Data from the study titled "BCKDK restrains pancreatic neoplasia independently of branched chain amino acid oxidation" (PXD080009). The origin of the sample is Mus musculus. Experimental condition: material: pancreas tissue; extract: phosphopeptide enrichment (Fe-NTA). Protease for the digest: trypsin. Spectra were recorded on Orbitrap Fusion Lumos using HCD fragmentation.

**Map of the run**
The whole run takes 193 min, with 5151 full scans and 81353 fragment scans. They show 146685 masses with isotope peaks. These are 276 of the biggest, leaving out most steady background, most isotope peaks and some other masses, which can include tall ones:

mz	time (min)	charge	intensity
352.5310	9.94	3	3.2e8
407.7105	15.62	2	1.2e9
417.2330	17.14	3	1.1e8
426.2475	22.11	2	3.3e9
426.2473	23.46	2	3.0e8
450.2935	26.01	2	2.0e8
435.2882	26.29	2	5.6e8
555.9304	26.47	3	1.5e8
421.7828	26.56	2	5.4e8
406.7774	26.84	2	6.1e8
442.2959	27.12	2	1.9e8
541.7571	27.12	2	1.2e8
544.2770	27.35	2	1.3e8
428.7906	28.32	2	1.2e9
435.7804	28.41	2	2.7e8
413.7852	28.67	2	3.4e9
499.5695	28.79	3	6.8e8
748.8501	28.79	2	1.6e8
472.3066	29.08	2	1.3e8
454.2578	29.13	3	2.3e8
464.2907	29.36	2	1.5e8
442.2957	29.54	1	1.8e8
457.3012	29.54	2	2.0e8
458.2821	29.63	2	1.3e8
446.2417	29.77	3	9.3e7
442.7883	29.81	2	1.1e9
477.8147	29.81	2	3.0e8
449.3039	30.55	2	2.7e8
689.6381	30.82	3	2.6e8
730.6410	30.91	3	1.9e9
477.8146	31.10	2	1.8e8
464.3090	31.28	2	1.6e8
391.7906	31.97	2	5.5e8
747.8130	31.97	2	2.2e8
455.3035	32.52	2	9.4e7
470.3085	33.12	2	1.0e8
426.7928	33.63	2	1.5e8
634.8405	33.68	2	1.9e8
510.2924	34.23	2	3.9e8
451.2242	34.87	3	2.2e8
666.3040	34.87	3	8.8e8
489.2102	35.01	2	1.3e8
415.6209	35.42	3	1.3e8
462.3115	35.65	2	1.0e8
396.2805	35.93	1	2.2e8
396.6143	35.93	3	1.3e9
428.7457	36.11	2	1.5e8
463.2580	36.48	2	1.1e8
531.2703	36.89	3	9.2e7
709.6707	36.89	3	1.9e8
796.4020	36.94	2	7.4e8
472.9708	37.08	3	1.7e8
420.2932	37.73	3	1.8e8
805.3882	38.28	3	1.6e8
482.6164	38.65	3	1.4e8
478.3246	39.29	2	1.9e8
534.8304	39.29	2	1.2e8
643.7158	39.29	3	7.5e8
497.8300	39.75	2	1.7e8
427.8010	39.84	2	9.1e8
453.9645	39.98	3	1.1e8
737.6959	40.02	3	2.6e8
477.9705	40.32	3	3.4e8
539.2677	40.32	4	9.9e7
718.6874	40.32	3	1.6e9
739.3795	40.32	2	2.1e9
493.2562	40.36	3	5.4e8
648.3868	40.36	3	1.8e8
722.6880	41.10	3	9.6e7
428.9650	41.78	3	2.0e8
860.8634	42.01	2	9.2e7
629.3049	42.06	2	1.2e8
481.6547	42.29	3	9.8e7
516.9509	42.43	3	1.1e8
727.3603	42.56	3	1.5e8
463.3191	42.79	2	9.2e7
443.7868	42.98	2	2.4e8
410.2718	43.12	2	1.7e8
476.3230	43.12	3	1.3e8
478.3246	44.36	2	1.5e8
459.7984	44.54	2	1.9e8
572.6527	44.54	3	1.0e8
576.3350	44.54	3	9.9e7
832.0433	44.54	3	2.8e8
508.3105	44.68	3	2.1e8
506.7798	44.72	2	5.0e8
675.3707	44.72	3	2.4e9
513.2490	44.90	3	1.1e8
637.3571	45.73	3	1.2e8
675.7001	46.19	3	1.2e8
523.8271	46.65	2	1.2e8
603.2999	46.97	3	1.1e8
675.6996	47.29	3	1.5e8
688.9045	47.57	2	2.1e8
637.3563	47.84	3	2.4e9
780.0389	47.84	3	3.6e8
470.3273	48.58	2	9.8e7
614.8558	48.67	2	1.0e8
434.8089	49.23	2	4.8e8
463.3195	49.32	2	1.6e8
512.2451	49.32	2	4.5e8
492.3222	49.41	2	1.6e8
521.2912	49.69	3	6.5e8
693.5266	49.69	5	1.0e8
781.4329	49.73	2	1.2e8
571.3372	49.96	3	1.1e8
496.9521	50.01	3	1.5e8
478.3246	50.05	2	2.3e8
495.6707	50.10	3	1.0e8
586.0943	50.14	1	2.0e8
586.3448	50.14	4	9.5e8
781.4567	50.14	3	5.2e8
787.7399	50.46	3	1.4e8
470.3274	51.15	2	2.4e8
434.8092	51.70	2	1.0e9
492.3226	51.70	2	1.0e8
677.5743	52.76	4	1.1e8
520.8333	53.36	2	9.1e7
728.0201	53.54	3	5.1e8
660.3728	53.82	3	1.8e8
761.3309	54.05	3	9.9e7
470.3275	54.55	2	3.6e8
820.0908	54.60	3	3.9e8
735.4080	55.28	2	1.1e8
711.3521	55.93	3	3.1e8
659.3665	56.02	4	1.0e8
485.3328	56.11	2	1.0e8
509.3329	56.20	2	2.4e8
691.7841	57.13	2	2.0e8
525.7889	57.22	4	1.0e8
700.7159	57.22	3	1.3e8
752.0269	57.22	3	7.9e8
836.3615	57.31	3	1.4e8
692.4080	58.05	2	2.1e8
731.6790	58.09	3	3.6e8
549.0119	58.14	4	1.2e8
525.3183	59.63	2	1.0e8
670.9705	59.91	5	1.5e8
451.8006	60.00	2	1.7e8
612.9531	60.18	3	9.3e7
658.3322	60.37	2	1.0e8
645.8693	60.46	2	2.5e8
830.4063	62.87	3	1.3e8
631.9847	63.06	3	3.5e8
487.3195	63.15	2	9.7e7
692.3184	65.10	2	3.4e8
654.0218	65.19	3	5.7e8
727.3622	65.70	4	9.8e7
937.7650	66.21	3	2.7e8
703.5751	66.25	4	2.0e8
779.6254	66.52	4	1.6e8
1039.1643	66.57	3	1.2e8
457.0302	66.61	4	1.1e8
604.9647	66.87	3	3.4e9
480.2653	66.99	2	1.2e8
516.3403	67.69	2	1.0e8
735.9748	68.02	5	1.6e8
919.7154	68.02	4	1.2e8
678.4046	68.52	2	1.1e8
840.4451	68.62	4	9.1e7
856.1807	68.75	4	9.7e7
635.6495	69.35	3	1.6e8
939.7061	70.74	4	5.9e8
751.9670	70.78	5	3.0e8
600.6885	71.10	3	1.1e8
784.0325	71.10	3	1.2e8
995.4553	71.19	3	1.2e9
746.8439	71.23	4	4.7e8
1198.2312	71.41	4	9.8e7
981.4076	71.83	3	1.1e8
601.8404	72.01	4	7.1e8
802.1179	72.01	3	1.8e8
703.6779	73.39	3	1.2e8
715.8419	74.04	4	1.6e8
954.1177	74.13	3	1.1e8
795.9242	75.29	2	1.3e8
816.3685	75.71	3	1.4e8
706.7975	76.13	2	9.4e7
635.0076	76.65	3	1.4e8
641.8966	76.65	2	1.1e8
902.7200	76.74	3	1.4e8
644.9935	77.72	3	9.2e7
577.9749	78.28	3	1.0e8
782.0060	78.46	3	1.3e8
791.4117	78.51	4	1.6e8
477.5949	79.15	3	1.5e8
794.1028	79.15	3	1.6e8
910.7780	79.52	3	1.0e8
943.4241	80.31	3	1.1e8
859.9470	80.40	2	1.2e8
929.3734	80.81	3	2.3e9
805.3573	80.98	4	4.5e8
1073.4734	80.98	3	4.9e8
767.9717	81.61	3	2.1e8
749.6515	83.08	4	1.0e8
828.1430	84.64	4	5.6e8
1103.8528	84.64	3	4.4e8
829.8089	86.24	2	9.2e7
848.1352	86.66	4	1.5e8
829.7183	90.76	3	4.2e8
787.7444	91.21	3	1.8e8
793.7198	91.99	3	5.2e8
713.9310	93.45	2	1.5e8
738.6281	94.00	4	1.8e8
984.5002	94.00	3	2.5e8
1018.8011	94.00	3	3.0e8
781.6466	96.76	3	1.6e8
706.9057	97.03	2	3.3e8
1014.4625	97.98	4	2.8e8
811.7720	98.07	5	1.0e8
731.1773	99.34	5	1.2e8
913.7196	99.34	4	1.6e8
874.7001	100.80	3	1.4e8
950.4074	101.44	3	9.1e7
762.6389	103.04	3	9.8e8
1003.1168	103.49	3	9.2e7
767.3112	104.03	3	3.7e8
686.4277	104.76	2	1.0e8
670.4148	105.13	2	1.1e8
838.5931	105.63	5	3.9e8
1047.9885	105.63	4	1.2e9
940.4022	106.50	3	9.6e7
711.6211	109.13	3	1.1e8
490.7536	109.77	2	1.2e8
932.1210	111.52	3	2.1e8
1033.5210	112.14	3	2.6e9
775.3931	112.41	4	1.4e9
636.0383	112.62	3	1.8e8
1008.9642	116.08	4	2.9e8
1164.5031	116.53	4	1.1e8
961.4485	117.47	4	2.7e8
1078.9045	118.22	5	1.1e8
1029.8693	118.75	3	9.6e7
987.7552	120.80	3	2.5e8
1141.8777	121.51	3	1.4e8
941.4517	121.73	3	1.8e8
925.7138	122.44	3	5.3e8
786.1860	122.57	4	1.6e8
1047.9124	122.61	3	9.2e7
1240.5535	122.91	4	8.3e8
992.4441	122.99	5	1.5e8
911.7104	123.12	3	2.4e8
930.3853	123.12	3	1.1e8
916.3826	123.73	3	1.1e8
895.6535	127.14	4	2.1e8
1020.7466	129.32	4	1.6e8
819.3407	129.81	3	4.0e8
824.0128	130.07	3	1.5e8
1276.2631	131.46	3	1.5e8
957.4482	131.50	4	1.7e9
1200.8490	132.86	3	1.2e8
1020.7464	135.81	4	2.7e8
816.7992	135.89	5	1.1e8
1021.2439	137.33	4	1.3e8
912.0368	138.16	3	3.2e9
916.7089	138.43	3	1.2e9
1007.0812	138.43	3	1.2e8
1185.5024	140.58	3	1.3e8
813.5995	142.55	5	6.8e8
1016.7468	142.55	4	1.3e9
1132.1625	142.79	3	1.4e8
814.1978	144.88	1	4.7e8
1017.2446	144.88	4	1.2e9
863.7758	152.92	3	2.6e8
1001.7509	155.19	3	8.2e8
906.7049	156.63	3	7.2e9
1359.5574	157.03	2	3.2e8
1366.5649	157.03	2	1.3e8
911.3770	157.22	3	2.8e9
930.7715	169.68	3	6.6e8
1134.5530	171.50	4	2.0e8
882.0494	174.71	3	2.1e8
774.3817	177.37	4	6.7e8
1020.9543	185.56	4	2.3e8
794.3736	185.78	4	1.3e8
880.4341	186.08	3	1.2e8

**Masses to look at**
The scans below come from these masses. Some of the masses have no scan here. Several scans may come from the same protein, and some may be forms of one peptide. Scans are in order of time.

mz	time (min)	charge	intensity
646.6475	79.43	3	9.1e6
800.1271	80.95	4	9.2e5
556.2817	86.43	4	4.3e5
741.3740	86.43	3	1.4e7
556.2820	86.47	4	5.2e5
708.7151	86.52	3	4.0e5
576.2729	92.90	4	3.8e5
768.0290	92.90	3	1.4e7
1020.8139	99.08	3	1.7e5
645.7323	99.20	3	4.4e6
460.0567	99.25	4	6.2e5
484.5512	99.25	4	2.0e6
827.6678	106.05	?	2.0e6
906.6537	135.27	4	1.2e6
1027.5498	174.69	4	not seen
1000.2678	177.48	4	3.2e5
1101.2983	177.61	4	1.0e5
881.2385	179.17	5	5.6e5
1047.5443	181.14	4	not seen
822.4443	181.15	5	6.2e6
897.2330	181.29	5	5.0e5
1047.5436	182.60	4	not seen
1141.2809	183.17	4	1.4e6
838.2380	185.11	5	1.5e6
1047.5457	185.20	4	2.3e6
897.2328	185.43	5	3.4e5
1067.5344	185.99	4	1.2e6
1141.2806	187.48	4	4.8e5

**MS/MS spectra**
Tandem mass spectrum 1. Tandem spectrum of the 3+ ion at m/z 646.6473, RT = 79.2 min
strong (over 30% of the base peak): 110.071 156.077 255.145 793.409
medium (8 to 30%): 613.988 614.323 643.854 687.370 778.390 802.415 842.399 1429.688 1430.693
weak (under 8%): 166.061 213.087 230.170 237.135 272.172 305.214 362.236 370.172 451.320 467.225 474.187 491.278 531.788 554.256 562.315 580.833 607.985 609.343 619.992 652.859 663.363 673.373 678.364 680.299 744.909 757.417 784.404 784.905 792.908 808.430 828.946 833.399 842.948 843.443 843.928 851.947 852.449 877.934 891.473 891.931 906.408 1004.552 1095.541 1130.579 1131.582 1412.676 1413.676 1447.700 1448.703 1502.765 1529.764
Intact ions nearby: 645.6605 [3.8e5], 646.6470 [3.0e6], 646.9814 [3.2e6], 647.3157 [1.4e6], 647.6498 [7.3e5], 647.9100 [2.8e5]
Peptide candidates:
  (+304.21)-GEATDLLRGS(+79.97)SPDVH 90%
  (+304.21)-GEATDLLRGSS(+79.97)PDVH 10%
Protein: Caveolae-associated protein 1 (Cavin1, O54724)
Peak annotations (top candidate): 110.071 is H immonium; 156.077 is y1; 213.087 is internal PD; 237.135 is y2-H2O; 255.145 is y2; 305.214 is tag ion; 362.236 is b1; 370.172 is y3; 467.225 is y4; 491.278 is b2; 531.788 is y10-H3PO4++; 554.256 is y5; 562.315 is b3; 580.833 is b8++; 609.343 is b9++; 613.988 is p-H3PO4+++; 614.323 is p-H3PO4+++ isotope; 643.854 is b10-H3PO4++; 663.363 is b4; 680.299 is y7-H3PO4; 687.370 is b11-H3PO4++; 778.390 is b5; 793.409 is b13-H3PO4++; 833.399 is b13-H2O++; 842.399 is b13++; 842.948 is b14-H3PO4++; 843.443 is b14-H3PO4++ isotope; 891.473 is b6; 891.931 is b14++; 1004.552 is b7

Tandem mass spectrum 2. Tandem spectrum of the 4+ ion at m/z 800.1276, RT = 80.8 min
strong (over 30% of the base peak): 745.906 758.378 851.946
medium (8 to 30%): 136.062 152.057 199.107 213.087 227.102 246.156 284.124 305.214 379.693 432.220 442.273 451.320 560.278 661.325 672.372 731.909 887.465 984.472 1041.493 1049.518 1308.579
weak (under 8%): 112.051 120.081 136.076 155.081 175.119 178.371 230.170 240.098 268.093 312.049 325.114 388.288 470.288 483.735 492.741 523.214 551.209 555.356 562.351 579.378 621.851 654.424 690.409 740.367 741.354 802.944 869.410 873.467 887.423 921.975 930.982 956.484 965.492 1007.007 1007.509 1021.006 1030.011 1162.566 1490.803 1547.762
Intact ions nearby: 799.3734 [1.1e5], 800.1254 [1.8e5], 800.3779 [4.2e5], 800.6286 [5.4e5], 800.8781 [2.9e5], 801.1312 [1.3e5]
Peptide candidates:
  (+304.21)-HIVERPYSGFPDASS(+79.97)EGPEPTQGEAR 65%
  (+304.21)-HIVERPYSGFPDAS(+79.97)SEGPEPTQGEAR 35%
Protein: Caveolae-associated protein 1 (Cavin1, O54724)
Peak annotations (top candidate): 120.081 is F immonium; 136.076 is Y immonium; 155.081 is internal GP; 175.119 is y1; 199.107 is internal PT; 213.087 is internal PD; 227.102 is internal PE; 246.156 is y2; 284.124 is internal PDA; 305.214 is tag ion; 379.693 is y7++; 432.220 is y4; 442.273 is b1; 470.288 is b5++; 483.735 is y9-H2O++; 492.741 is y9++; 555.356 is b2; 560.278 is y5; 654.424 is b3; 661.325 is y6; 672.372 is b9++; 740.367 is y7-H2O; 741.354 is y7-NH3; 745.906 is b10++; 758.378 is y7; 851.946 is b12++; 869.410 is y8-H2O; 887.423 is y8; 887.465 is b13++; 921.975 is b14-H2O++; 930.982 is b14++; 965.492 is b15-H3PO4++; 984.472 is y9; 1030.011 is b16-H3PO4++; 1041.493 is y10; 1490.803 is b10

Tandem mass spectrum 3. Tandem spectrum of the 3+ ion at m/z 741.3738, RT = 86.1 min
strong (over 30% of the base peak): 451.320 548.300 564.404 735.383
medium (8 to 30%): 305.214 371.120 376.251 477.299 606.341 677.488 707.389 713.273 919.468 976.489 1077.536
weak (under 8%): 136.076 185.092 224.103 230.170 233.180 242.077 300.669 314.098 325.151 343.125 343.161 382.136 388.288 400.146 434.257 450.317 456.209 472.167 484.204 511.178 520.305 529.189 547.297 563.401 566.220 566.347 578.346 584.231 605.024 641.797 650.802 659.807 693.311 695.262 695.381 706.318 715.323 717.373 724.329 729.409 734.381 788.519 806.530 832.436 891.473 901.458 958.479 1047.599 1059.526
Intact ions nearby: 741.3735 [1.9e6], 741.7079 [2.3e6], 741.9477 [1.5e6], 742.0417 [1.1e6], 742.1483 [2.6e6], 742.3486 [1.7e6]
Peptide candidates:
  (+304.21)-ATEEPSGTGS(+79.97)DELIK(+304.21) 98%
Protein: Caveolae-associated protein 1 (Cavin1, O54724)
Peak annotations: 185.092 is internal PS; 305.214 is tag ion; 343.161 is internal PSGT; 376.251 is b1; 451.320 is y1; 477.299 is b2; 564.404 is y2; 578.346 is a3; 606.341 is b3; 677.488 is y3; 695.381 is y11-H3PO4++; 707.389 is a4; 717.373 is b4-H2O; 735.383 is b4; 788.519 is y4-H2O; 806.530 is y4; 832.436 is b5; 891.473 is a6; 901.458 is b6-H2O; 919.468 is b6; 958.479 is b7-H2O; 976.489 is b7; 1047.599 is y7-H3PO4; 1059.526 is b8-H2O; 1077.536 is b8

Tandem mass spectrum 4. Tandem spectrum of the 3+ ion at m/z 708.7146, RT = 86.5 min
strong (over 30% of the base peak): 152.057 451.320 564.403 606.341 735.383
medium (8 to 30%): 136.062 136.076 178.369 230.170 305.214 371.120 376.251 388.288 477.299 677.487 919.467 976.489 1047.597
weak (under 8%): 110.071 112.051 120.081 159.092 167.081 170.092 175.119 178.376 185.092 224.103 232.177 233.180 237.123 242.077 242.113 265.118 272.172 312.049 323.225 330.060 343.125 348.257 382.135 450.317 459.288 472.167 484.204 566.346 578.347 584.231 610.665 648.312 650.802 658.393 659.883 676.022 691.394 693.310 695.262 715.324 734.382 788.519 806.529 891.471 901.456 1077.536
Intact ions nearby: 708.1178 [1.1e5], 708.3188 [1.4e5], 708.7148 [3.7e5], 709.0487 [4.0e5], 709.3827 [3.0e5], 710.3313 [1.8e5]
Relative to scan 3, the neutral mass is about 97.98 Da lighter. The peaks in common include scan 3's b4, b6, b7, b8, y1, y2, y3 and y4.
Peptide candidates:
  (+304.21)-ATEEPSGTGS(-18.01)DELIK(+304.21) 75%
  (+304.21)-ATEEPSGTGSD(-18.01)ELIK(+304.21) 10%
Protein: Caveolae-associated protein 1 (Cavin1, O54724)
Peak annotations (top candidate): 167.081 is internal PS-H2O; 185.092 is internal PS; 224.103 is internal PSG-H2O; 242.077 is internal GS(-18.01)D; 242.113 is internal PSG; 305.214 is tag ion; 343.125 is internal TGS(-18.01)D; 348.257 is a1; 371.120 is internal GS(-18.01)DE; 376.251 is b1; 451.320 is y1; 459.288 is b2-H2O; 477.299 is b2; 564.403 is y2; 578.347 is a3; 606.341 is b3; 677.487 is y3; 735.383 is b4; 788.519 is y4-H2O; 806.529 is y4; 891.471 is a6; 901.456 is b6-H2O; 919.467 is b6; 976.489 is b7; 1047.597 is y7; 1077.536 is b8

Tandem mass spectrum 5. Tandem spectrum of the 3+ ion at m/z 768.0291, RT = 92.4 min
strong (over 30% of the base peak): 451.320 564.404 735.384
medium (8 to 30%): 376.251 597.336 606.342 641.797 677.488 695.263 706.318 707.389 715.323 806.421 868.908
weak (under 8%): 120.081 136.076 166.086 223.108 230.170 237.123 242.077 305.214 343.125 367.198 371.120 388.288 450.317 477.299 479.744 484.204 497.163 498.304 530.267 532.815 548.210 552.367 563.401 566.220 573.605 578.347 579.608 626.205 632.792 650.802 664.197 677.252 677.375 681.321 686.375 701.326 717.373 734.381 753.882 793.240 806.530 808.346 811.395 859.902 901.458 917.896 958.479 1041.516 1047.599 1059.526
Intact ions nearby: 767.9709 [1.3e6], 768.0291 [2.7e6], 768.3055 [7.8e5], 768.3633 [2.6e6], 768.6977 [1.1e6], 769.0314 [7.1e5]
Relative to scan 3, this peptide measures about 79.97 Da heavier. The peaks in common include scan 3's b1, b2, b3, b4, y1, y2, y3 and y4.
Peptide candidates:
  (+304.21)-ATEEPS(+79.97)GTGS(+79.97)DELIK(+304.21) 95%
Protein: Caveolae-associated protein 1 (Cavin1, O54724)
Peak annotations: 305.214 is tag ion; 376.251 is b1; 451.320 is y1; 477.299 is b2; 564.404 is y2; 578.347 is a3; 606.342 is b3; 677.488 is y3; 707.389 is a4; 717.373 is b4-H2O; 735.384 is b4; 806.530 is y4; 901.458 is b6-H3PO4; 958.479 is b7-H3PO4; 1047.599 is y7-H3PO4; 1059.526 is b8-H3PO4

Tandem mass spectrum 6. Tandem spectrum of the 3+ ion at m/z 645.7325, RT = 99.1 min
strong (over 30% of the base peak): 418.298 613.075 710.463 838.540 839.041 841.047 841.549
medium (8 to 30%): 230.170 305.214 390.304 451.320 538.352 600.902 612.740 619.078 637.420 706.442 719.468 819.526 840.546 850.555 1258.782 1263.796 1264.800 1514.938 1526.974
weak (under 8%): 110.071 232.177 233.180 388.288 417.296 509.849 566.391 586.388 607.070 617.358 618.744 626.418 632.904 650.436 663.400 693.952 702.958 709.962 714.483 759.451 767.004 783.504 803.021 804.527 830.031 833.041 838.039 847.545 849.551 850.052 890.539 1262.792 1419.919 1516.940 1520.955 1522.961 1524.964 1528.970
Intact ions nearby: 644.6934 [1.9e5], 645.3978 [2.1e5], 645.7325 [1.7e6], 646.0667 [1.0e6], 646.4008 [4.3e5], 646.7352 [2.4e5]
Peptide candidates:
  (+304.21)-LPAK(+304.21)LS(+79.97)VSK(+304.21) 99%
Protein: Caveolae-associated protein 1 (Cavin1, O54724)
Peak annotations: 305.214 is tag ion; 390.304 is a1; 418.298 is b1; 451.320 is y1; 509.849 is b4++; 538.352 is y2; 566.391 is b5++; 586.388 is b3; 600.902 is b6-H3PO4++; 613.075 is p-H3PO4+++; 626.418 is y6-H3PO4++; 637.420 is y3; 650.436 is b7-H3PO4++; 693.952 is b8-H3PO4++; 706.442 is y4-H3PO4; 710.463 is y8-H3PO4++; 714.483 is internal PAK(+304.21)L; 759.451 is y8++; 819.526 is y5-H3PO4; 1419.919 is y8-H3PO4

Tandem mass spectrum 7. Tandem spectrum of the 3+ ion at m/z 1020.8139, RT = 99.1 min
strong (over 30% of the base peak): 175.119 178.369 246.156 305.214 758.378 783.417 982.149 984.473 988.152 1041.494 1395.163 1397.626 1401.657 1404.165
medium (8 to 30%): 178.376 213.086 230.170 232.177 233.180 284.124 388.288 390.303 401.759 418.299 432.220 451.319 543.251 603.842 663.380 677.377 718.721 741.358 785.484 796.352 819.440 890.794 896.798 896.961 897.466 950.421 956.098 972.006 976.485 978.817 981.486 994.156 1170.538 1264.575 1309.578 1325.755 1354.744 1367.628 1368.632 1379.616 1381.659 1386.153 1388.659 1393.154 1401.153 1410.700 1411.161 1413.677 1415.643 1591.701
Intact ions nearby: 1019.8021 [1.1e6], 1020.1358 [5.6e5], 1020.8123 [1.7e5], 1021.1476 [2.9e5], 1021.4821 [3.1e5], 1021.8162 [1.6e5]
Peptide candidates:
  (+304.21)-IVERPYSGFPDASS(+79.97)EGPEPTQGEAR 80%
  (+304.21)-IVERPYSGFPDAS(+79.97)SEGPEPTQGEAR 20%
Protein: Caveolae-associated protein 1 (Cavin1, O54724)
Peak annotations (top candidate): 175.119 is y1; 213.086 is internal PD; 246.156 is y2; 284.124 is internal PDA; 305.214 is tag ion; 390.303 is a1; 401.759 is b4++; 418.299 is b1; 432.220 is y4; 543.251 is y5-NH3; 603.842 is b8++; 677.377 is b9++; 741.358 is y7-NH3; 758.378 is y7; 783.417 is b11++; 785.484 is b4-NH3; 896.961 is b14-H3PO4++; 897.466 is b14-H3PO4++ isotope; 984.473 is y9; 988.152 is p-H3PO4+++; 1041.494 is y10; 1170.538 is y11; 1397.626 is y14-H3PO4

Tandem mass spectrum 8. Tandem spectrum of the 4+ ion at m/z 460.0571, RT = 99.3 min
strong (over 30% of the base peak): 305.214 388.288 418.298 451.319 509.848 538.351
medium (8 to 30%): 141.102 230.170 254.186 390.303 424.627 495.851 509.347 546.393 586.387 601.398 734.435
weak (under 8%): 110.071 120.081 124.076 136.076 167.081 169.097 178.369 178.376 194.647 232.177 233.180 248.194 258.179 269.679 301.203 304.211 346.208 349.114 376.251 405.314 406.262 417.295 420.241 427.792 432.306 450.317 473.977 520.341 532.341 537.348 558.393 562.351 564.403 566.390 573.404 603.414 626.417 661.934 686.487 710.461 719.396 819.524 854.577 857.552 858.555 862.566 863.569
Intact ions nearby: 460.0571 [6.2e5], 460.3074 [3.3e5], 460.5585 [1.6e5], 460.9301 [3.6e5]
Relative to scan 6, the neutral mass is about 97.98 Da lighter. Recurring here: that scan's b1, b3, b4++, b5++, y1 and y2. Shifted by that mass, divided by the ion's charge: that scan's y8++ to 710.461.
Peptide candidates:
  (+304.21)-LPAK(+304.21)LS(-18.01)VSK(+304.21) 85%
Protein: Caveolae-associated protein 1 (Cavin1, O54724)
Peak annotations: 141.102 is internal PA-CO; 169.097 is internal PA; 269.679 is y2++; 305.214 is tag ion; 390.303 is a1; 418.298 is b1; 451.319 is y1; 473.977 is y8+++; 509.848 is b4++; 520.341 is y2-H2O; 538.351 is y2; 546.393 is internal K(+304.21)L; 558.393 is a3; 566.390 is b5++; 586.387 is b3; 601.398 is internal PAK(+304.21); 626.417 is y6++; 661.934 is y7++; 710.461 is y8++; 819.524 is y5

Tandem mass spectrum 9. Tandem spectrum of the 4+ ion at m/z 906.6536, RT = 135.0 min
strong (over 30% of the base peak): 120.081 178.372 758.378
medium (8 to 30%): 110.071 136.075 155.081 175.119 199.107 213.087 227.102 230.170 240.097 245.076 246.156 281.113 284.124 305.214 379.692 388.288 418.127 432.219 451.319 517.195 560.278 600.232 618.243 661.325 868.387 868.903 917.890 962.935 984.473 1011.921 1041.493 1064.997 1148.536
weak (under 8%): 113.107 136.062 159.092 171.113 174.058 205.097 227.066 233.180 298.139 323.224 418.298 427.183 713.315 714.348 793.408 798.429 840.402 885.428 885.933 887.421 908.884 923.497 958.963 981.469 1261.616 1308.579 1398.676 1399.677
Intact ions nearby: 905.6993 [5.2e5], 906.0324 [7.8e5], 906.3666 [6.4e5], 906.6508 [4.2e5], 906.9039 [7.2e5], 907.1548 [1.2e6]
Peptide candidates:
  (+42.01)-MEDVTLHIVERPYSGFPDASS(+79.97)EGPEPTQGEAR 55%
  (+42.01)-MEDVTLHIVERPYSGFPDAS(+79.97)SEGPEPTQGEAR 40%
Protein: Caveolae-associated protein 1 (Cavin1, O54724)
Peak annotations (top candidate): 110.071 is H immonium; 120.081 is F immonium; 136.075 is Y immonium; 155.081 is internal GP; 171.113 is internal PT-CO; 174.058 is b1; 175.119 is y1; 199.107 is internal PT; 205.097 is internal GF; 213.087 is internal PD; 227.066 is internal ED-H2O; 227.102 is internal PE; 245.076 is internal ED; 246.156 is y2; 284.124 is internal PDA; 379.692 is y7++; 418.127 is b3; 432.219 is y4; 517.195 is b4; 560.278 is y5; 600.232 is b5-H2O; 618.243 is b5; 661.325 is y6; 713.315 is b6-H2O; 758.378 is y7; 868.387 is b7; 885.428 is b15++; 885.933 is b15++ isotope; 887.421 is y8; 958.963 is b16++; 981.469 is b8; 984.473 is y9; 1041.493 is y10; 1064.997 is b18++

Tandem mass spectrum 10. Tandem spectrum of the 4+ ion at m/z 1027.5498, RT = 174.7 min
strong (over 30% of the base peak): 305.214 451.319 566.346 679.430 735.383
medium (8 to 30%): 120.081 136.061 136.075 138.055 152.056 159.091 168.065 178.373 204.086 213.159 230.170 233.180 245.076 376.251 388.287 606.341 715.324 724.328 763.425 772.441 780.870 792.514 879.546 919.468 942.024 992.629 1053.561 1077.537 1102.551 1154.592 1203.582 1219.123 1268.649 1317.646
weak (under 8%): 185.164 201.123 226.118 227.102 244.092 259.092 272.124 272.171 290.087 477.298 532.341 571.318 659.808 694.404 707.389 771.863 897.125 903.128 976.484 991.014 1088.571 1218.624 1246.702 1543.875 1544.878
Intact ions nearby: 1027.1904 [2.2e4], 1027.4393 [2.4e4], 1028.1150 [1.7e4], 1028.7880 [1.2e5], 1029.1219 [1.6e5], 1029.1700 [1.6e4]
Compared with scan 5, this peptide measures about 1805.10 Da heavier. The peaks in common include that scan's b1, b2, b3, b4 and y1.
Peptide candidates:
  (+304.21)-ATEEPSGTGS(+79.97)DELIK(+304.21)SDQVNGVLVLSLLDK(+304.21) 95%
Protein: Caveolae-associated protein 1 (Cavin1, O54724)
Peak annotations: 185.164 is internal VL-CO; 201.123 is internal LS; 213.159 is internal VL; 227.102 is internal EP; 244.092 is internal DQ; 245.076 is internal DE; 259.092 is internal EE; 305.214 is tag ion; 376.251 is b1; 451.319 is y1; 477.298 is b2; 566.346 is y2; 606.341 is b3; 679.430 is y3; 707.389 is a4; 735.383 is b4; 763.425 is internal K(+304.21)SDQ; 792.514 is y4; 879.546 is y5; 919.468 is b6; 976.484 is b7; 992.629 is y6; 1053.561 is b15-H3PO4++; 1077.537 is b8; 1102.551 is b15++; 1154.592 is b17-H3PO4++; 1203.582 is b17++; 1218.624 is b18-H3PO4++; 1219.123 is b18-H3PO4++ isotope

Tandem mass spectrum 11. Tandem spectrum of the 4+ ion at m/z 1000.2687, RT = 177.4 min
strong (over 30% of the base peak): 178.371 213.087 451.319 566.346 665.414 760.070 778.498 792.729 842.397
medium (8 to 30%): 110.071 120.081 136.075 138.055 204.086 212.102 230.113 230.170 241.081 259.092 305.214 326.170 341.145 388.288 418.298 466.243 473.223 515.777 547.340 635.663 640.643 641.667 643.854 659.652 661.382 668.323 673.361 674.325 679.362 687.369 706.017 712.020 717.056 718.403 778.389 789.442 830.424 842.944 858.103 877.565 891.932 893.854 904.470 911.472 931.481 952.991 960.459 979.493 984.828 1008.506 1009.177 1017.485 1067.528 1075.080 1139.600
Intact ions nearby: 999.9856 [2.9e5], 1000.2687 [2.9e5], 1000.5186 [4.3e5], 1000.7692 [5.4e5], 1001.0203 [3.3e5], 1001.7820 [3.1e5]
Against scan 1, the neutral mass is about 2060.13 Da heavier. Recurring here: scan 1's b5, b13++ and b14++.
Peptide candidates:
  (+304.21)-GEATDLLRGS(+79.97)SPDVHTLLEITEESDAVLVDK(+304.21) 60%
  (+304.21)-GEATDLLRGSS(+79.97)PDVHTLLEITEESDAVLVDK(+304.21) 30%
  (+304.21)-GEAT(+79.97)DLLRGSSPDVHTLLEITEESDAVLVDK(+304.21) 5%
Protein: Caveolae-associated protein 1 (Cavin1, O54724)
Peak annotations (top candidate): 110.071 is H immonium; 213.087 is internal PD; 241.081 is internal EE-H2O; 259.092 is internal EE; 305.214 is tag ion; 451.319 is y1; 473.223 is internal EITE; 566.346 is y2; 640.643 is b15+++; 643.854 is b10-H3PO4++; 665.414 is y3; 674.325 is b16+++; 687.369 is b11-H3PO4++; 712.020 is b17+++; 778.389 is b5; 778.498 is y4; 792.729 is b19+++; 830.424 is b20+++; 842.397 is b13++; 842.944 is b14-H3PO4++; 877.565 is y5; 891.932 is b14++; 911.472 is b15-H3PO4++; 960.459 is b15++; 1017.485 is b25+++; 1067.528 is b17++; 1075.080 is b18-H3PO4++; 1139.600 is b19-H3PO4++

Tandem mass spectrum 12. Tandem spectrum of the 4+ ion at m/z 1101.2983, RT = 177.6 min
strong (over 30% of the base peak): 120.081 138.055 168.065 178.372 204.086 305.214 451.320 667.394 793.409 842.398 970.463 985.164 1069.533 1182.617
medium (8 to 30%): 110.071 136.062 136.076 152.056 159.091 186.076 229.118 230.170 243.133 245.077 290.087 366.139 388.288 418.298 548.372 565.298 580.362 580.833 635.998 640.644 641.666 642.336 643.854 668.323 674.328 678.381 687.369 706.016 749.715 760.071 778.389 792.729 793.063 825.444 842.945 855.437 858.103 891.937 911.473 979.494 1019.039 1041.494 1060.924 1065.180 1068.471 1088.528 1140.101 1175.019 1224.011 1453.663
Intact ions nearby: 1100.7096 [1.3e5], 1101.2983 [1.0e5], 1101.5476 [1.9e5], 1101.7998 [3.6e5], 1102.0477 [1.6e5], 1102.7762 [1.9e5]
Relative to scan 1, the neutral mass is about 2464.24 Da heavier. The peaks in common include that scan's b5, b8++, b13++ and b14++.
Peptide candidates:
  (+304.21)-GEATDLLRGS(+79.97)SPDVHTLLEITEESDAVLVDK(+304.21)SDSD 50%
  (+304.21)-GEATDLLRGSS(+79.97)PDVHTLLEITEESDAVLVDK(+304.21)SDSD 35%
Protein: Caveolae-associated protein 1 (Cavin1, O54724)
Peak annotations (top candidate): 110.071 is H immonium; 305.214 is tag ion; 580.833 is b8++; 640.644 is b15+++; 643.854 is b10-H3PO4++; 674.328 is b16+++; 687.369 is b11-H3PO4++; 749.715 is b18+++; 778.389 is b5; 792.729 is b19+++; 793.063 is b19+++ isotope; 793.409 is b13-H3PO4++; 842.398 is b13++; 842.945 is b14-H3PO4++; 855.437 is y5; 891.937 is b14++; 911.473 is b15-H3PO4++; 970.463 is y6; 1069.533 is y7; 1182.617 is y8

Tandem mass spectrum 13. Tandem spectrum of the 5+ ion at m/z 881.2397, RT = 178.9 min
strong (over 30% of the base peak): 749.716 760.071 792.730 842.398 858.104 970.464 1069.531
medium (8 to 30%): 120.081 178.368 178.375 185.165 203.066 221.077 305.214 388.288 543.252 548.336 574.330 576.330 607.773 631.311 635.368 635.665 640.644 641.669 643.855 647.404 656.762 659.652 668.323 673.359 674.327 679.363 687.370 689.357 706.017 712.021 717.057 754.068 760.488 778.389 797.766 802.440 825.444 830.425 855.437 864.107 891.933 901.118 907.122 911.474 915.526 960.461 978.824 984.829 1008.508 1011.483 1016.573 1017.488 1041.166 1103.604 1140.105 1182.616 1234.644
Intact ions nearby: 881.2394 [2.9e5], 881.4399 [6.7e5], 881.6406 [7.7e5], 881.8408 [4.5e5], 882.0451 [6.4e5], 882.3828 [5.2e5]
Against scan 1, the neutral mass is about 2464.24 Da heavier. Shared peaks include scan 1's b5, b13++ and b14++.
Peptide candidates:
  (+304.21)-GEATDLLRGS(+79.97)SPDVHTLLEITEESDAVLVDK(+304.21)SDSD 60%
  (+304.21)-GEATDLLRGSS(+79.97)PDVHTLLEITEESDAVLVDK(+304.21)SDSD 35%
Protein: Caveolae-associated protein 1 (Cavin1, O54724)
Peak annotations (top candidate): 203.066 is y2-H2O; 221.077 is y2; 305.214 is tag ion; 548.336 is internal DK(+304.21); 635.368 is internal DK(+304.21)S; 640.644 is b15+++; 643.855 is b10-H3PO4++; 647.404 is internal VDK(+304.21); 674.327 is b16+++; 687.370 is b11-H3PO4++; 712.021 is b17+++; 749.716 is b18+++; 760.488 is internal LVDK(+304.21); 778.389 is b5; 792.730 is b19+++; 830.425 is b20+++; 842.398 is b13++; 855.437 is y5; 864.107 is b21+++; 891.933 is b14++; 907.122 is b22+++; 911.474 is b15-H3PO4++; 960.461 is b15++; 970.464 is y6; 1017.488 is b25+++; 1041.166 is b26+++; 1069.531 is y7; 1182.616 is y8

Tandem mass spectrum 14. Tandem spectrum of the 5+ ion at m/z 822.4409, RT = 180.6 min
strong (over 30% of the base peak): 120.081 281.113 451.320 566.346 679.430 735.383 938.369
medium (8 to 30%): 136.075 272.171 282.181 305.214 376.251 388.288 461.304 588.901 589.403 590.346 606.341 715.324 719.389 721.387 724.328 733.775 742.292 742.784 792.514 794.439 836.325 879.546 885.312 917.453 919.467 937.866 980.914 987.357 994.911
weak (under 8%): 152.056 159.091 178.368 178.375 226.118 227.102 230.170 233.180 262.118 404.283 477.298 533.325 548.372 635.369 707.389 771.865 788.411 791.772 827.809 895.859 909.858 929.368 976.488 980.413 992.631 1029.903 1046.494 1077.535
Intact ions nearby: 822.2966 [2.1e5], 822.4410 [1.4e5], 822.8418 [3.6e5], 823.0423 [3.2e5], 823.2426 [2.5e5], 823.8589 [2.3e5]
Compared with scan 10, this peptide measures about 1.00 Da heavier. Recurring here: scan 10's b7, b8, y1, y2, y3, y4, y5 and y6.
Peptide candidates:
  (+304.21)-ATEEPSGTGS(+79.97)DELIK(+304.21)SDQVN(+0.98)GVLVLSLLDK(+304.21) 85%
Protein: Caveolae-associated protein 1 (Cavin1, O54724)
Peak annotations: 305.214 is tag ion; 376.251 is b1; 451.320 is y1; 477.298 is b2; 566.346 is y2; 606.341 is b3; 635.369 is internal K(+304.21)SD; 679.430 is y3; 707.389 is a4; 735.383 is b4; 792.514 is y4; 879.546 is y5; 919.467 is b6; 976.488 is b7; 992.631 is y6; 1077.535 is b8

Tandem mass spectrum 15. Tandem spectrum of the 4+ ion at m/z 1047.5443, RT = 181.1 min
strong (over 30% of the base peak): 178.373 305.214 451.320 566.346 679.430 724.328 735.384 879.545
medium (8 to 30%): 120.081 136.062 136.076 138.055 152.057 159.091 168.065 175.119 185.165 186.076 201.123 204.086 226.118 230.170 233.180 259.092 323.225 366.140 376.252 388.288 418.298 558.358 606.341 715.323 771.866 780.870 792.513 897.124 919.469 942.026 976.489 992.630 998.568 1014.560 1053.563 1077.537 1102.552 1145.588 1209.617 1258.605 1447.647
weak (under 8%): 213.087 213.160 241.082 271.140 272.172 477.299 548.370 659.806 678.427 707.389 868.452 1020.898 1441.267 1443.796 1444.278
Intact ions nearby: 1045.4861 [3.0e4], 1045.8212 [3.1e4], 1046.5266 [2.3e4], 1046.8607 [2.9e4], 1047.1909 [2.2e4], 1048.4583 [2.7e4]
Compared with scan 10, this peptide measures about 79.98 Da heavier. Shared peaks include scan 10's b8, b15++, y1, y2, y3, y4, y5 and y6.
Peptide candidates:
  (+304.21)-ATEEPSGTGS(+79.97)DELIK(+304.21)S(+79.97)DQVNGVLVLSLLDK(+304.21) 95%
Protein: Caveolae-associated protein 1 (Cavin1, O54724)
Peak annotations: 185.165 is internal VL-CO; 201.123 is internal LS; 213.160 is internal VL; 241.082 is internal EE-H2O; 259.092 is internal EE; 271.140 is internal VNG; 305.214 is tag ion; 376.252 is b1; 451.320 is y1; 477.299 is b2; 566.346 is y2; 606.341 is b3; 679.430 is y3; 707.389 is a4; 735.384 is b4; 792.513 is y4; 879.545 is y5; 919.469 is b6; 976.489 is b7; 992.630 is y6; 1053.563 is b15-H3PO4++; 1077.537 is b8; 1102.552 is b15++; 1258.605 is b18-H3PO4++; 1443.796 is y20++; 1447.647 is b12-H3PO4

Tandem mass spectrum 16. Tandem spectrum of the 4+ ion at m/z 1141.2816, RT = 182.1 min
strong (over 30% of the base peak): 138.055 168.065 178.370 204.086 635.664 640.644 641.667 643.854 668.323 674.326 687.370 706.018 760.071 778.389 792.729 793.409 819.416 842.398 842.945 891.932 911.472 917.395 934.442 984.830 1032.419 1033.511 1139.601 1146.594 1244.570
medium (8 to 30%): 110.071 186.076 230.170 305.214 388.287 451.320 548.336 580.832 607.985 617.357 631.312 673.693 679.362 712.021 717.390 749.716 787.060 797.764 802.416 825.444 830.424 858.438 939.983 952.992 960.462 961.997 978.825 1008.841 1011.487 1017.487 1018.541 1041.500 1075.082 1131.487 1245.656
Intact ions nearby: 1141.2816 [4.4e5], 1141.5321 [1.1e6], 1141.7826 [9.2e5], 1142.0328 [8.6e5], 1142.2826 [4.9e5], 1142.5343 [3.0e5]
Against scan 1, this peptide measures about 2624.18 Da heavier. Shared peaks include scan 1's b5, b8++, b13++ and b14++.
Peptide candidates:
  (+304.21)-GEATDLLRGS(+79.97)SPDVHTLLEITEESDAVLVDK(+304.21)S(+79.97)DS(+79.97)D 60%
  (+304.21)-GEATDLLRGSS(+79.97)PDVHTLLEITEESDAVLVDK(+304.21)S(+79.97)DS(+79.97)D 35%
Protein: Caveolae-associated protein 1 (Cavin1, O54724)
Peak annotations (top candidate): 110.071 is H immonium; 305.214 is tag ion; 548.336 is internal DK(+304.21); 580.832 is b8++; 640.644 is b15+++; 643.854 is b10-H3PO4++; 674.326 is b16+++; 687.370 is b11-H3PO4++; 712.021 is b17+++; 749.716 is b18+++; 778.389 is b5; 792.729 is b19+++; 793.409 is b13-H3PO4++; 830.424 is b20+++; 842.398 is b13++; 842.945 is b14-H3PO4++; 891.932 is b14++; 911.472 is b15-H3PO4++; 917.395 is y5-H3PO4; 960.462 is b15++; 961.997 is b16-H3PO4++; 1017.487 is b25+++; 1018.541 is b17-H3PO4++; 1032.419 is y6-H3PO4; 1075.082 is b18-H3PO4++; 1131.487 is y7-H3PO4; 1139.601 is b19-H3PO4++; 1244.570 is y8-H3PO4

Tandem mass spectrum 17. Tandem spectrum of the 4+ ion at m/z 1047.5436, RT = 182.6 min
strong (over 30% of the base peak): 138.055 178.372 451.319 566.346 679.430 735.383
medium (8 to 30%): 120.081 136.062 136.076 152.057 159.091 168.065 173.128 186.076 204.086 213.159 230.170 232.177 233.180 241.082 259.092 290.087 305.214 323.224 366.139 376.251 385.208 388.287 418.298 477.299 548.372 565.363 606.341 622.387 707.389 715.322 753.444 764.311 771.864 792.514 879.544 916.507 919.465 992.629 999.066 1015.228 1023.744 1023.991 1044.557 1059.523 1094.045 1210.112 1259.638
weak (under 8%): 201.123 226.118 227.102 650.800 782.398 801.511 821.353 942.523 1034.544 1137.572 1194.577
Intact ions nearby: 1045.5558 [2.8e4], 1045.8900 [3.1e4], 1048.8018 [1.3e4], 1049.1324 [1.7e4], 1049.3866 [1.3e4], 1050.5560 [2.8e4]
Same precursor as scan 15. A modification may sit on another residue here, which would move the fragments between the two sites. Recurring here: scan 15's b4, b6, y1, y2, y3, y4, y5 and y6.
Peptide candidates:
  (+304.21)-ATEEPSGT(+79.97)GS(+79.97)DELIK(+304.21)SDQVNGVLVLSLLDK(+304.21) 60%
  (+304.21)-ATEEPS(+79.97)GTGS(+79.97)DELIK(+304.21)SDQVNGVLVLSLLDK(+304.21) 10%
  (+304.21)-ATEEPSGTGS(+79.97)DELIK(+304.21)S(+79.97)DQVNGVLVLSLLDK(+304.21) 10%
  (+304.21)-ATEEPSGT(+79.97)GSDELIK(+304.21)S(+79.97)DQVNGVLVLSLLDK(+304.21) 5%
Protein: Caveolae-associated protein 1 (Cavin1, O54724)
Peak annotations (top candidate): 173.128 is internal LS-CO; 201.123 is internal LS; 213.159 is internal VL; 227.102 is internal EP; 241.082 is internal EE-H2O; 259.092 is internal EE; 305.214 is tag ion; 376.251 is b1; 451.319 is y1; 477.299 is b2; 566.346 is y2; 606.341 is b3; 679.430 is y3; 707.389 is a4; 735.383 is b4; 792.514 is y4; 879.544 is y5; 919.465 is b6; 992.629 is y6; 1059.523 is b8-H3PO4; 1194.577 is b17-H3PO4++

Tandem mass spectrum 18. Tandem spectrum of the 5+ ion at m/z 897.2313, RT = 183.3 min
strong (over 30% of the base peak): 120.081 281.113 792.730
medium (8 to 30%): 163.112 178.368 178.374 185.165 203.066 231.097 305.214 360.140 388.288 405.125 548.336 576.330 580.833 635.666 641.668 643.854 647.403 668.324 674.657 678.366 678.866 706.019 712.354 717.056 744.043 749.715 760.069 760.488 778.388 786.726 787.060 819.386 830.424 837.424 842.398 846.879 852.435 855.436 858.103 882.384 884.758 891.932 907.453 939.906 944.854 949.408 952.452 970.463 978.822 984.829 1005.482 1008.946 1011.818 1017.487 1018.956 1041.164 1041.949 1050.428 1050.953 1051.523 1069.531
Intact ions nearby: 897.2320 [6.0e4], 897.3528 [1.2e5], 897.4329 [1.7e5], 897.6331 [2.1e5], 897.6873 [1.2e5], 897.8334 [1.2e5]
Peptide candidates:
  (+304.21)-GEATDLLRGS(+79.97)SPDVHTLLEITEESDAVLVDK(+304.21)SDS(+79.97)D 40%
  (+304.21)-GEATDLLRGSS(+79.97)PDVHTLLEITEESDAVLVDK(+304.21)SDS(+79.97)D 15%
  (+304.21)-GEATDLLRGS(+79.97)S(+79.97)PDVHTLLEITEESDAVLVDK(+304.21)SDSD 10%
  (+304.21)-GEATDLLRGS(+79.97)SPDVHTLLEITEES(+79.97)DAVLVDK(+304.21)SDSD 5%
Protein: Caveolae-associated protein 1 (Cavin1, O54724), if the peptide is right
Peak annotations (top candidate): 203.066 is y2-H3PO4; 305.214 is tag ion; 360.140 is internal TEE; 405.125 is y4-H3PO4; 580.833 is b8++; 643.854 is b10-H3PO4++; 647.403 is internal VDK(+304.21); 749.715 is b18+++; 760.488 is internal LVDK(+304.21); 778.388 is b5; 792.730 is b19+++; 830.424 is b20+++; 837.424 is y5-H3PO4; 842.398 is b13++; 891.932 is b14++; 952.452 is y6-H3PO4; 1017.487 is b25+++; 1041.164 is b26+++; 1050.428 is y6; 1051.523 is y7-H3PO4

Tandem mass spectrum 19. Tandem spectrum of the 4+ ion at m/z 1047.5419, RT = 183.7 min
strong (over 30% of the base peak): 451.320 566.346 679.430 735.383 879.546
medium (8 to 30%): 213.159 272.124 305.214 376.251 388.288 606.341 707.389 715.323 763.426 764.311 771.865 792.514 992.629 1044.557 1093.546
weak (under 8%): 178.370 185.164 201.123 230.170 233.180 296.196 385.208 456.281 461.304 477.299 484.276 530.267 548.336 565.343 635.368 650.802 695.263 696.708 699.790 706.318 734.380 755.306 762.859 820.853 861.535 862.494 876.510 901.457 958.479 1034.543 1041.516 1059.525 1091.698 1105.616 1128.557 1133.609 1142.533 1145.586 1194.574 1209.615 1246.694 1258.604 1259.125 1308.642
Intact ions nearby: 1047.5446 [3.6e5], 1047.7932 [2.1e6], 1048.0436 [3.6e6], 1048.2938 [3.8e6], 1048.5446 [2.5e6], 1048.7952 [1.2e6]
Same precursor as scan 15, but 3 min later. A modification may sit on another residue here, which would move the fragments between the two sites. The peaks in common include scan 15's b3, b4, y1, y2, y3, y4, y5 and y6.
Peptide candidates:
  (+304.21)-ATEEPS(+79.97)GTGS(+79.97)DELIK(+304.21)SDQVNGVLVLSLLDK(+304.21) 85%
  (+304.21)-ATEEPSGT(+79.97)GS(+79.97)DELIK(+304.21)SDQVNGVLVLSLLDK(+304.21) 10%
Protein: Caveolae-associated protein 1 (Cavin1, O54724)
Peak annotations (top candidate): 185.164 is internal VL-CO; 201.123 is internal LS; 213.159 is internal VL; 305.214 is tag ion; 376.251 is b1; 451.320 is y1; 477.299 is b2; 548.336 is y2-H2O; 566.346 is y2; 606.341 is b3; 635.368 is internal K(+304.21)SD; 679.430 is y3; 707.389 is a4; 735.383 is b4; 763.426 is internal K(+304.21)SDQ; 792.514 is y4; 861.535 is y5-H2O; 879.546 is y5; 901.457 is b6-H3PO4; 958.479 is b7-H3PO4; 992.629 is y6; 1059.525 is b8-H3PO4; 1091.698 is y7; 1093.546 is b15-H3PO4++; 1142.533 is b15++; 1194.574 is b17-H3PO4++; 1258.604 is b18-H3PO4++

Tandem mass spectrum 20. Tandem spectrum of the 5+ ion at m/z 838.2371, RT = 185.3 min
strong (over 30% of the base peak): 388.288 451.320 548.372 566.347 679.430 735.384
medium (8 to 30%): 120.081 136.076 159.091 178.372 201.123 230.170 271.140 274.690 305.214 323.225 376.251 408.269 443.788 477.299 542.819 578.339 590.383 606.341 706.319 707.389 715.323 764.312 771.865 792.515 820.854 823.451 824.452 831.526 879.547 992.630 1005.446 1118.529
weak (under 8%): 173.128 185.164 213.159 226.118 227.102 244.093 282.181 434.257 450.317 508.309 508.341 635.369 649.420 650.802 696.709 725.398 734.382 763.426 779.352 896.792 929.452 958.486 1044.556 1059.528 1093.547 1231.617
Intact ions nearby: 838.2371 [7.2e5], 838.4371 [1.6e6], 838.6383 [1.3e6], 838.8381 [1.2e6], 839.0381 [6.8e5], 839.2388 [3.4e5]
Same neutral mass as scan 15, in a different charge state, but 4 min later. A modification may sit on another residue here, which would move the fragments between the two sites. The peaks in common include scan 15's b3, b4, y1, y2, y3, y4, y5 and y6.
Peptide candidates:
  (+304.21)-ATEEPS(+79.97)GTGS(+79.97)DELIK(+304.21)SDQVNGVLVLSLLDK(+304.21) 70%
  (+304.21)-ATEEPSGT(+79.97)GS(+79.97)DELIK(+304.21)SDQVNGVLVLSLLDK(+304.21) 15%
Protein: Caveolae-associated protein 1 (Cavin1, O54724)
Peak annotations (top candidate): 173.128 is internal LS-CO; 185.164 is internal VL-CO; 201.123 is internal LS; 213.159 is internal VL; 227.102 is internal EP; 244.093 is internal DQ; 271.140 is internal VNG; 305.214 is tag ion; 376.251 is b1; 451.320 is y1; 477.299 is b2; 566.347 is y2; 606.341 is b3; 635.369 is internal K(+304.21)SD; 679.430 is y3; 707.389 is a4; 735.384 is b4; 763.426 is internal K(+304.21)SDQ; 792.515 is y4; 879.547 is y5; 958.486 is b7-H3PO4; 992.630 is y6; 1059.528 is b8-H3PO4; 1093.547 is b15-H3PO4++

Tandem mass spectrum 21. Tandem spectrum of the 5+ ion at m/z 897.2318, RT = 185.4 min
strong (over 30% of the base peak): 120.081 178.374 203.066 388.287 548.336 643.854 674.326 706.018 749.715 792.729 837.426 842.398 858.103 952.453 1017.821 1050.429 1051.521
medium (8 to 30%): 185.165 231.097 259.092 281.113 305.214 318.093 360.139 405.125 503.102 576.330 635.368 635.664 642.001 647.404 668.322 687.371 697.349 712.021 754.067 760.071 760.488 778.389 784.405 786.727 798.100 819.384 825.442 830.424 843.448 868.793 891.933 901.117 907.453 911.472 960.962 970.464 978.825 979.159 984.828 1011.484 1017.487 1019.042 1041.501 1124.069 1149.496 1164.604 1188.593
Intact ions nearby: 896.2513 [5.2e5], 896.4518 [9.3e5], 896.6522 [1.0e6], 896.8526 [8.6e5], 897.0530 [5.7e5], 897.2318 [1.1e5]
Peptide candidates:
  (+304.21)-GEATDLLRGS(+79.97)SPDVHTLLEITEESDAVLVDK(+304.21)SDS(+79.97)D 50%
  (+304.21)-GEATDLLRGSS(+79.97)PDVHTLLEITEESDAVLVDK(+304.21)SDS(+79.97)D 40%
  (+304.21)-GEAT(+79.97)DLLRGSSPDVHTLLEITEESDAVLVDK(+304.21)SDS(+79.97)D 5%
Protein: Caveolae-associated protein 1 (Cavin1, O54724)
Peak annotations (top candidate): 203.066 is y2-H3PO4; 231.097 is internal TE; 259.092 is internal EE; 305.214 is tag ion; 318.093 is y3-H3PO4; 360.139 is internal TEE; 405.125 is y4-H3PO4; 503.102 is y4; 548.336 is internal DK(+304.21); 635.368 is internal DK(+304.21)S; 643.854 is b10-H3PO4++; 647.404 is internal VDK(+304.21); 674.326 is b16+++; 687.371 is b11-H3PO4++; 712.021 is b17+++; 749.715 is b18+++; 760.488 is internal LVDK(+304.21); 778.389 is b5; 792.729 is b19+++; 830.424 is b20+++; 837.426 is y5-H3PO4; 842.398 is b13++; 891.933 is b14++; 911.472 is b15-H3PO4++; 952.453 is y6-H3PO4; 1017.487 is b25+++; 1017.821 is b25+++ isotope; 1050.429 is y6; 1051.521 is y7-H3PO4; 1124.069 is b18++; 1149.496 is y7; 1164.604 is y8-H3PO4; 1188.593 is b19++

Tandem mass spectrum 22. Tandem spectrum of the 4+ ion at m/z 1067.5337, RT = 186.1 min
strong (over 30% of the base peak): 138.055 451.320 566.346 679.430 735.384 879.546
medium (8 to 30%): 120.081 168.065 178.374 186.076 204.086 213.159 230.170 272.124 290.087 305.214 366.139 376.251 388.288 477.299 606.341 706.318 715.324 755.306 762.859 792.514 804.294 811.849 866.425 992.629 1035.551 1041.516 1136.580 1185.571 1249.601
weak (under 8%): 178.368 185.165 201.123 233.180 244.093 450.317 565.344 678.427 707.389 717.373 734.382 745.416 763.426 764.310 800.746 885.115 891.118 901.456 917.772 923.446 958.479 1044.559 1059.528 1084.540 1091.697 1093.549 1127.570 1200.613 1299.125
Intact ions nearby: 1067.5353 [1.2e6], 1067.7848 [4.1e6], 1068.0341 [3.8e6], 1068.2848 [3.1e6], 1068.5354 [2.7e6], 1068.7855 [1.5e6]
Compared with scan 15, the neutral mass is about 79.96 Da heavier. Recurring here: scan 15's b3, b4, y1, y2, y3, y4, y5 and y6.
Peptide candidates:
  (+304.21)-ATEEPS(+79.97)GTGS(+79.97)DELIK(+304.21)S(+79.97)DQVNGVLVLSLLDK(+304.21) 75%
  (+304.21)-ATEEPSGT(+79.97)GS(+79.97)DELIK(+304.21)S(+79.97)DQVNGVLVLSLLDK(+304.21) 15%
  (+304.21)-ATEEPS(+79.97)GT(+79.97)GSDELIK(+304.21)S(+79.97)DQVNGVLVLSLLDK(+304.21) 5%
Protein: Caveolae-associated protein 1 (Cavin1, O54724)
Peak annotations (top candidate): 185.165 is internal VL-CO; 201.123 is internal LS; 213.159 is internal VL; 244.093 is internal DQ; 305.214 is tag ion; 376.251 is b1; 451.320 is y1; 477.299 is b2; 566.346 is y2; 606.341 is b3; 679.430 is y3; 707.389 is a4; 717.373 is b4-H2O; 735.384 is b4; 792.514 is y4; 879.546 is y5; 901.456 is b6-H3PO4; 958.479 is b7-H3PO4; 992.629 is y6; 1059.528 is b8-H3PO4; 1091.697 is y7; 1093.549 is b15-H3PO4++

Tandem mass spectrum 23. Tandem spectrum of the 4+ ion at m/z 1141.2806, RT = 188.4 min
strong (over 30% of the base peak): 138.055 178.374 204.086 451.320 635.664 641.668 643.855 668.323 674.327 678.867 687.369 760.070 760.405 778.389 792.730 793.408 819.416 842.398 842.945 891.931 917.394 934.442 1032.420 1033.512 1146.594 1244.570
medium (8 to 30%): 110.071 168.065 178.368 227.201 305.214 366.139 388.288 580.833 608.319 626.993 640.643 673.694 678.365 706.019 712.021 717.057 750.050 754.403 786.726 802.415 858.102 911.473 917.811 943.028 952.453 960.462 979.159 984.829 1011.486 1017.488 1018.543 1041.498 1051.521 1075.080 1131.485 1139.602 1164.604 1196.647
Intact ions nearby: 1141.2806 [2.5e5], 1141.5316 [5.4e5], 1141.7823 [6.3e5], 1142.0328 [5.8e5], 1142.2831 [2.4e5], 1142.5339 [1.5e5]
Peptide candidates:
  (+304.21)-GEATDLLRGS(+79.97)SPDVHTLLEITEESDAVLVDK(+304.21)S(+79.97)DS(+79.97)D 45%
  (+304.21)-GEATDLLRGSS(+79.97)PDVHTLLEITEESDAVLVDK(+304.21)S(+79.97)DS(+79.97)D 25%
  (+304.21)-GEATDLLRGS(+79.97)SPDVHTLLEITEES(+79.97)DAVLVDK(+304.21)S(+79.97)DSD 5%
  (+304.21)-GEATDLLRGS(+79.97)SPDVHTLLEITEES(+79.97)DAVLVDK(+304.21)SDS(+79.97)D 5%
Protein: Caveolae-associated protein 1 (Cavin1, O54724)
Peak annotations (top candidate): 110.071 is H immonium; 305.214 is tag ion; 580.833 is b8++; 640.643 is b15+++; 643.855 is b10-H3PO4++; 674.327 is b16+++; 687.369 is b11-H3PO4++; 712.021 is b17+++; 778.389 is b5; 792.730 is b19+++; 793.408 is b13-H3PO4++; 842.398 is b13++; 842.945 is b14-H3PO4++; 891.931 is b14++; 911.473 is b15-H3PO4++; 917.394 is y5-H3PO4; 960.462 is b15++; 1017.488 is b25+++; 1018.543 is b17-H3PO4++; 1032.420 is y6-H3PO4; 1075.080 is b18-H3PO4++; 1131.485 is y7-H3PO4; 1139.602 is b19-H3PO4++; 1244.570 is y8-H3PO4

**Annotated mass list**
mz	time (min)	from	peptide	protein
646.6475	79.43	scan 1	(+304.21)-GEATDLLRGS(+79.97)SPDVH (site uncertain)	Cavin1
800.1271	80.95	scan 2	(+304.21)-HIVERPYSGFPDASS(+79.97)EGPEPTQGEAR (site uncertain)	Cavin1
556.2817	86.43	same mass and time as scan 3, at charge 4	(+304.21)-ATEEPSGTGS(+79.97)DELIK(+304.21)	Cavin1
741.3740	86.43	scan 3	(+304.21)-ATEEPSGTGS(+79.97)DELIK(+304.21)	Cavin1
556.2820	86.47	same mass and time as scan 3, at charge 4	(+304.21)-ATEEPSGTGS(+79.97)DELIK(+304.21)	Cavin1
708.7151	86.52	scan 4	(+304.21)-ATEEPSGTGS(-18.01)DELIK(+304.21) (site uncertain)	Cavin1
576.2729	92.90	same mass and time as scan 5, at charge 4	(+304.21)-ATEEPS(+79.97)GTGS(+79.97)DELIK(+304.21)	Cavin1
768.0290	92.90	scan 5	(+304.21)-ATEEPS(+79.97)GTGS(+79.97)DELIK(+304.21)	Cavin1
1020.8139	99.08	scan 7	(+304.21)-IVERPYSGFPDASS(+79.97)EGPEPTQGEAR (site uncertain)	Cavin1
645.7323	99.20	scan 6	(+304.21)-LPAK(+304.21)LS(+79.97)VSK(+304.21)	Cavin1
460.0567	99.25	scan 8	(+304.21)-LPAK(+304.21)LS(-18.01)VSK(+304.21)	Cavin1
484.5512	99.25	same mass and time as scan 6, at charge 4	(+304.21)-LPAK(+304.21)LS(+79.97)VSK(+304.21)	Cavin1
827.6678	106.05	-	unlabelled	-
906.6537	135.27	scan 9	(+42.01)-MEDVTLHIVERPYSGFPDASS(+79.97)EGPEPTQGEAR (site uncertain)	Cavin1
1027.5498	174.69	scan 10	(+304.21)-ATEEPSGTGS(+79.97)DELIK(+304.21)SDQVNGVLVLSLLDK(+304.21)	Cavin1
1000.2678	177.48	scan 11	(+304.21)-GEATDLLRGS(+79.97)SPDVHTLLEITEESDAVLVDK(+304.21) (site uncertain)	Cavin1
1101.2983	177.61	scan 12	(+304.21)-GEATDLLRGS(+79.97)SPDVHTLLEITEESDAVLVDK(+304.21)SDSD (site uncertain)	Cavin1
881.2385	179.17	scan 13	(+304.21)-GEATDLLRGS(+79.97)SPDVHTLLEITEESDAVLVDK(+304.21)SDSD (site uncertain)	Cavin1
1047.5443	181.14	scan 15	(+304.21)-ATEEPSGTGS(+79.97)DELIK(+304.21)S(+79.97)DQVNGVLVLSLLDK(+304.21)	Cavin1
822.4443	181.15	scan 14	(+304.21)-ATEEPSGTGS(+79.97)DELIK(+304.21)SDQVN(+0.98)GVLVLSLLDK(+304.21)	Cavin1
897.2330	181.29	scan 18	(+304.21)-GEATDLLRGS(+79.97)SPDVHTLLEITEESDAVLVDK(+304.21)SDS(+79.97)D (only a guess)	Cavin1, if the peptide is right
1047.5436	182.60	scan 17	(+304.21)-ATEEPSGT(+79.97)GS(+79.97)DELIK(+304.21)SDQVNGVLVLSLLDK(+304.21) (site uncertain)	Cavin1
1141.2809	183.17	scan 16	(+304.21)-GEATDLLRGS(+79.97)SPDVHTLLEITEESDAVLVDK(+304.21)S(+79.97)DS(+79.97)D (site uncertain)	Cavin1
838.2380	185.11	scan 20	(+304.21)-ATEEPS(+79.97)GTGS(+79.97)DELIK(+304.21)SDQVNGVLVLSLLDK(+304.21) (site uncertain)	Cavin1
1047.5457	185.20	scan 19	(+304.21)-ATEEPS(+79.97)GTGS(+79.97)DELIK(+304.21)SDQVNGVLVLSLLDK(+304.21) (site uncertain)	Cavin1
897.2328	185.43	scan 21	(+304.21)-GEATDLLRGS(+79.97)SPDVHTLLEITEESDAVLVDK(+304.21)SDS(+79.97)D (site uncertain)	Cavin1
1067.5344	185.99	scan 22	(+304.21)-ATEEPS(+79.97)GTGS(+79.97)DELIK(+304.21)S(+79.97)DQVNGVLVLSLLDK(+304.21) (site uncertain)	Cavin1
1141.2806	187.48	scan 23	(+304.21)-GEATDLLRGS(+79.97)SPDVHTLLEITEESDAVLVDK(+304.21)S(+79.97)DS(+79.97)D (site uncertain)	Cavin1

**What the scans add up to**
- Scans 1, 2, 3, 4, 5, 6, 7, 8, 9, 10, 11, 12, 13, 14, 15, 16, 17, 19, 20, 21, 22 and 23: 9 peptides of Caveolae-associated protein 1 (Cavin1, O54724). These scans cover residues 1-62, 164-172 and 358-392 of its 392 residues. Scan 18 may belong here too.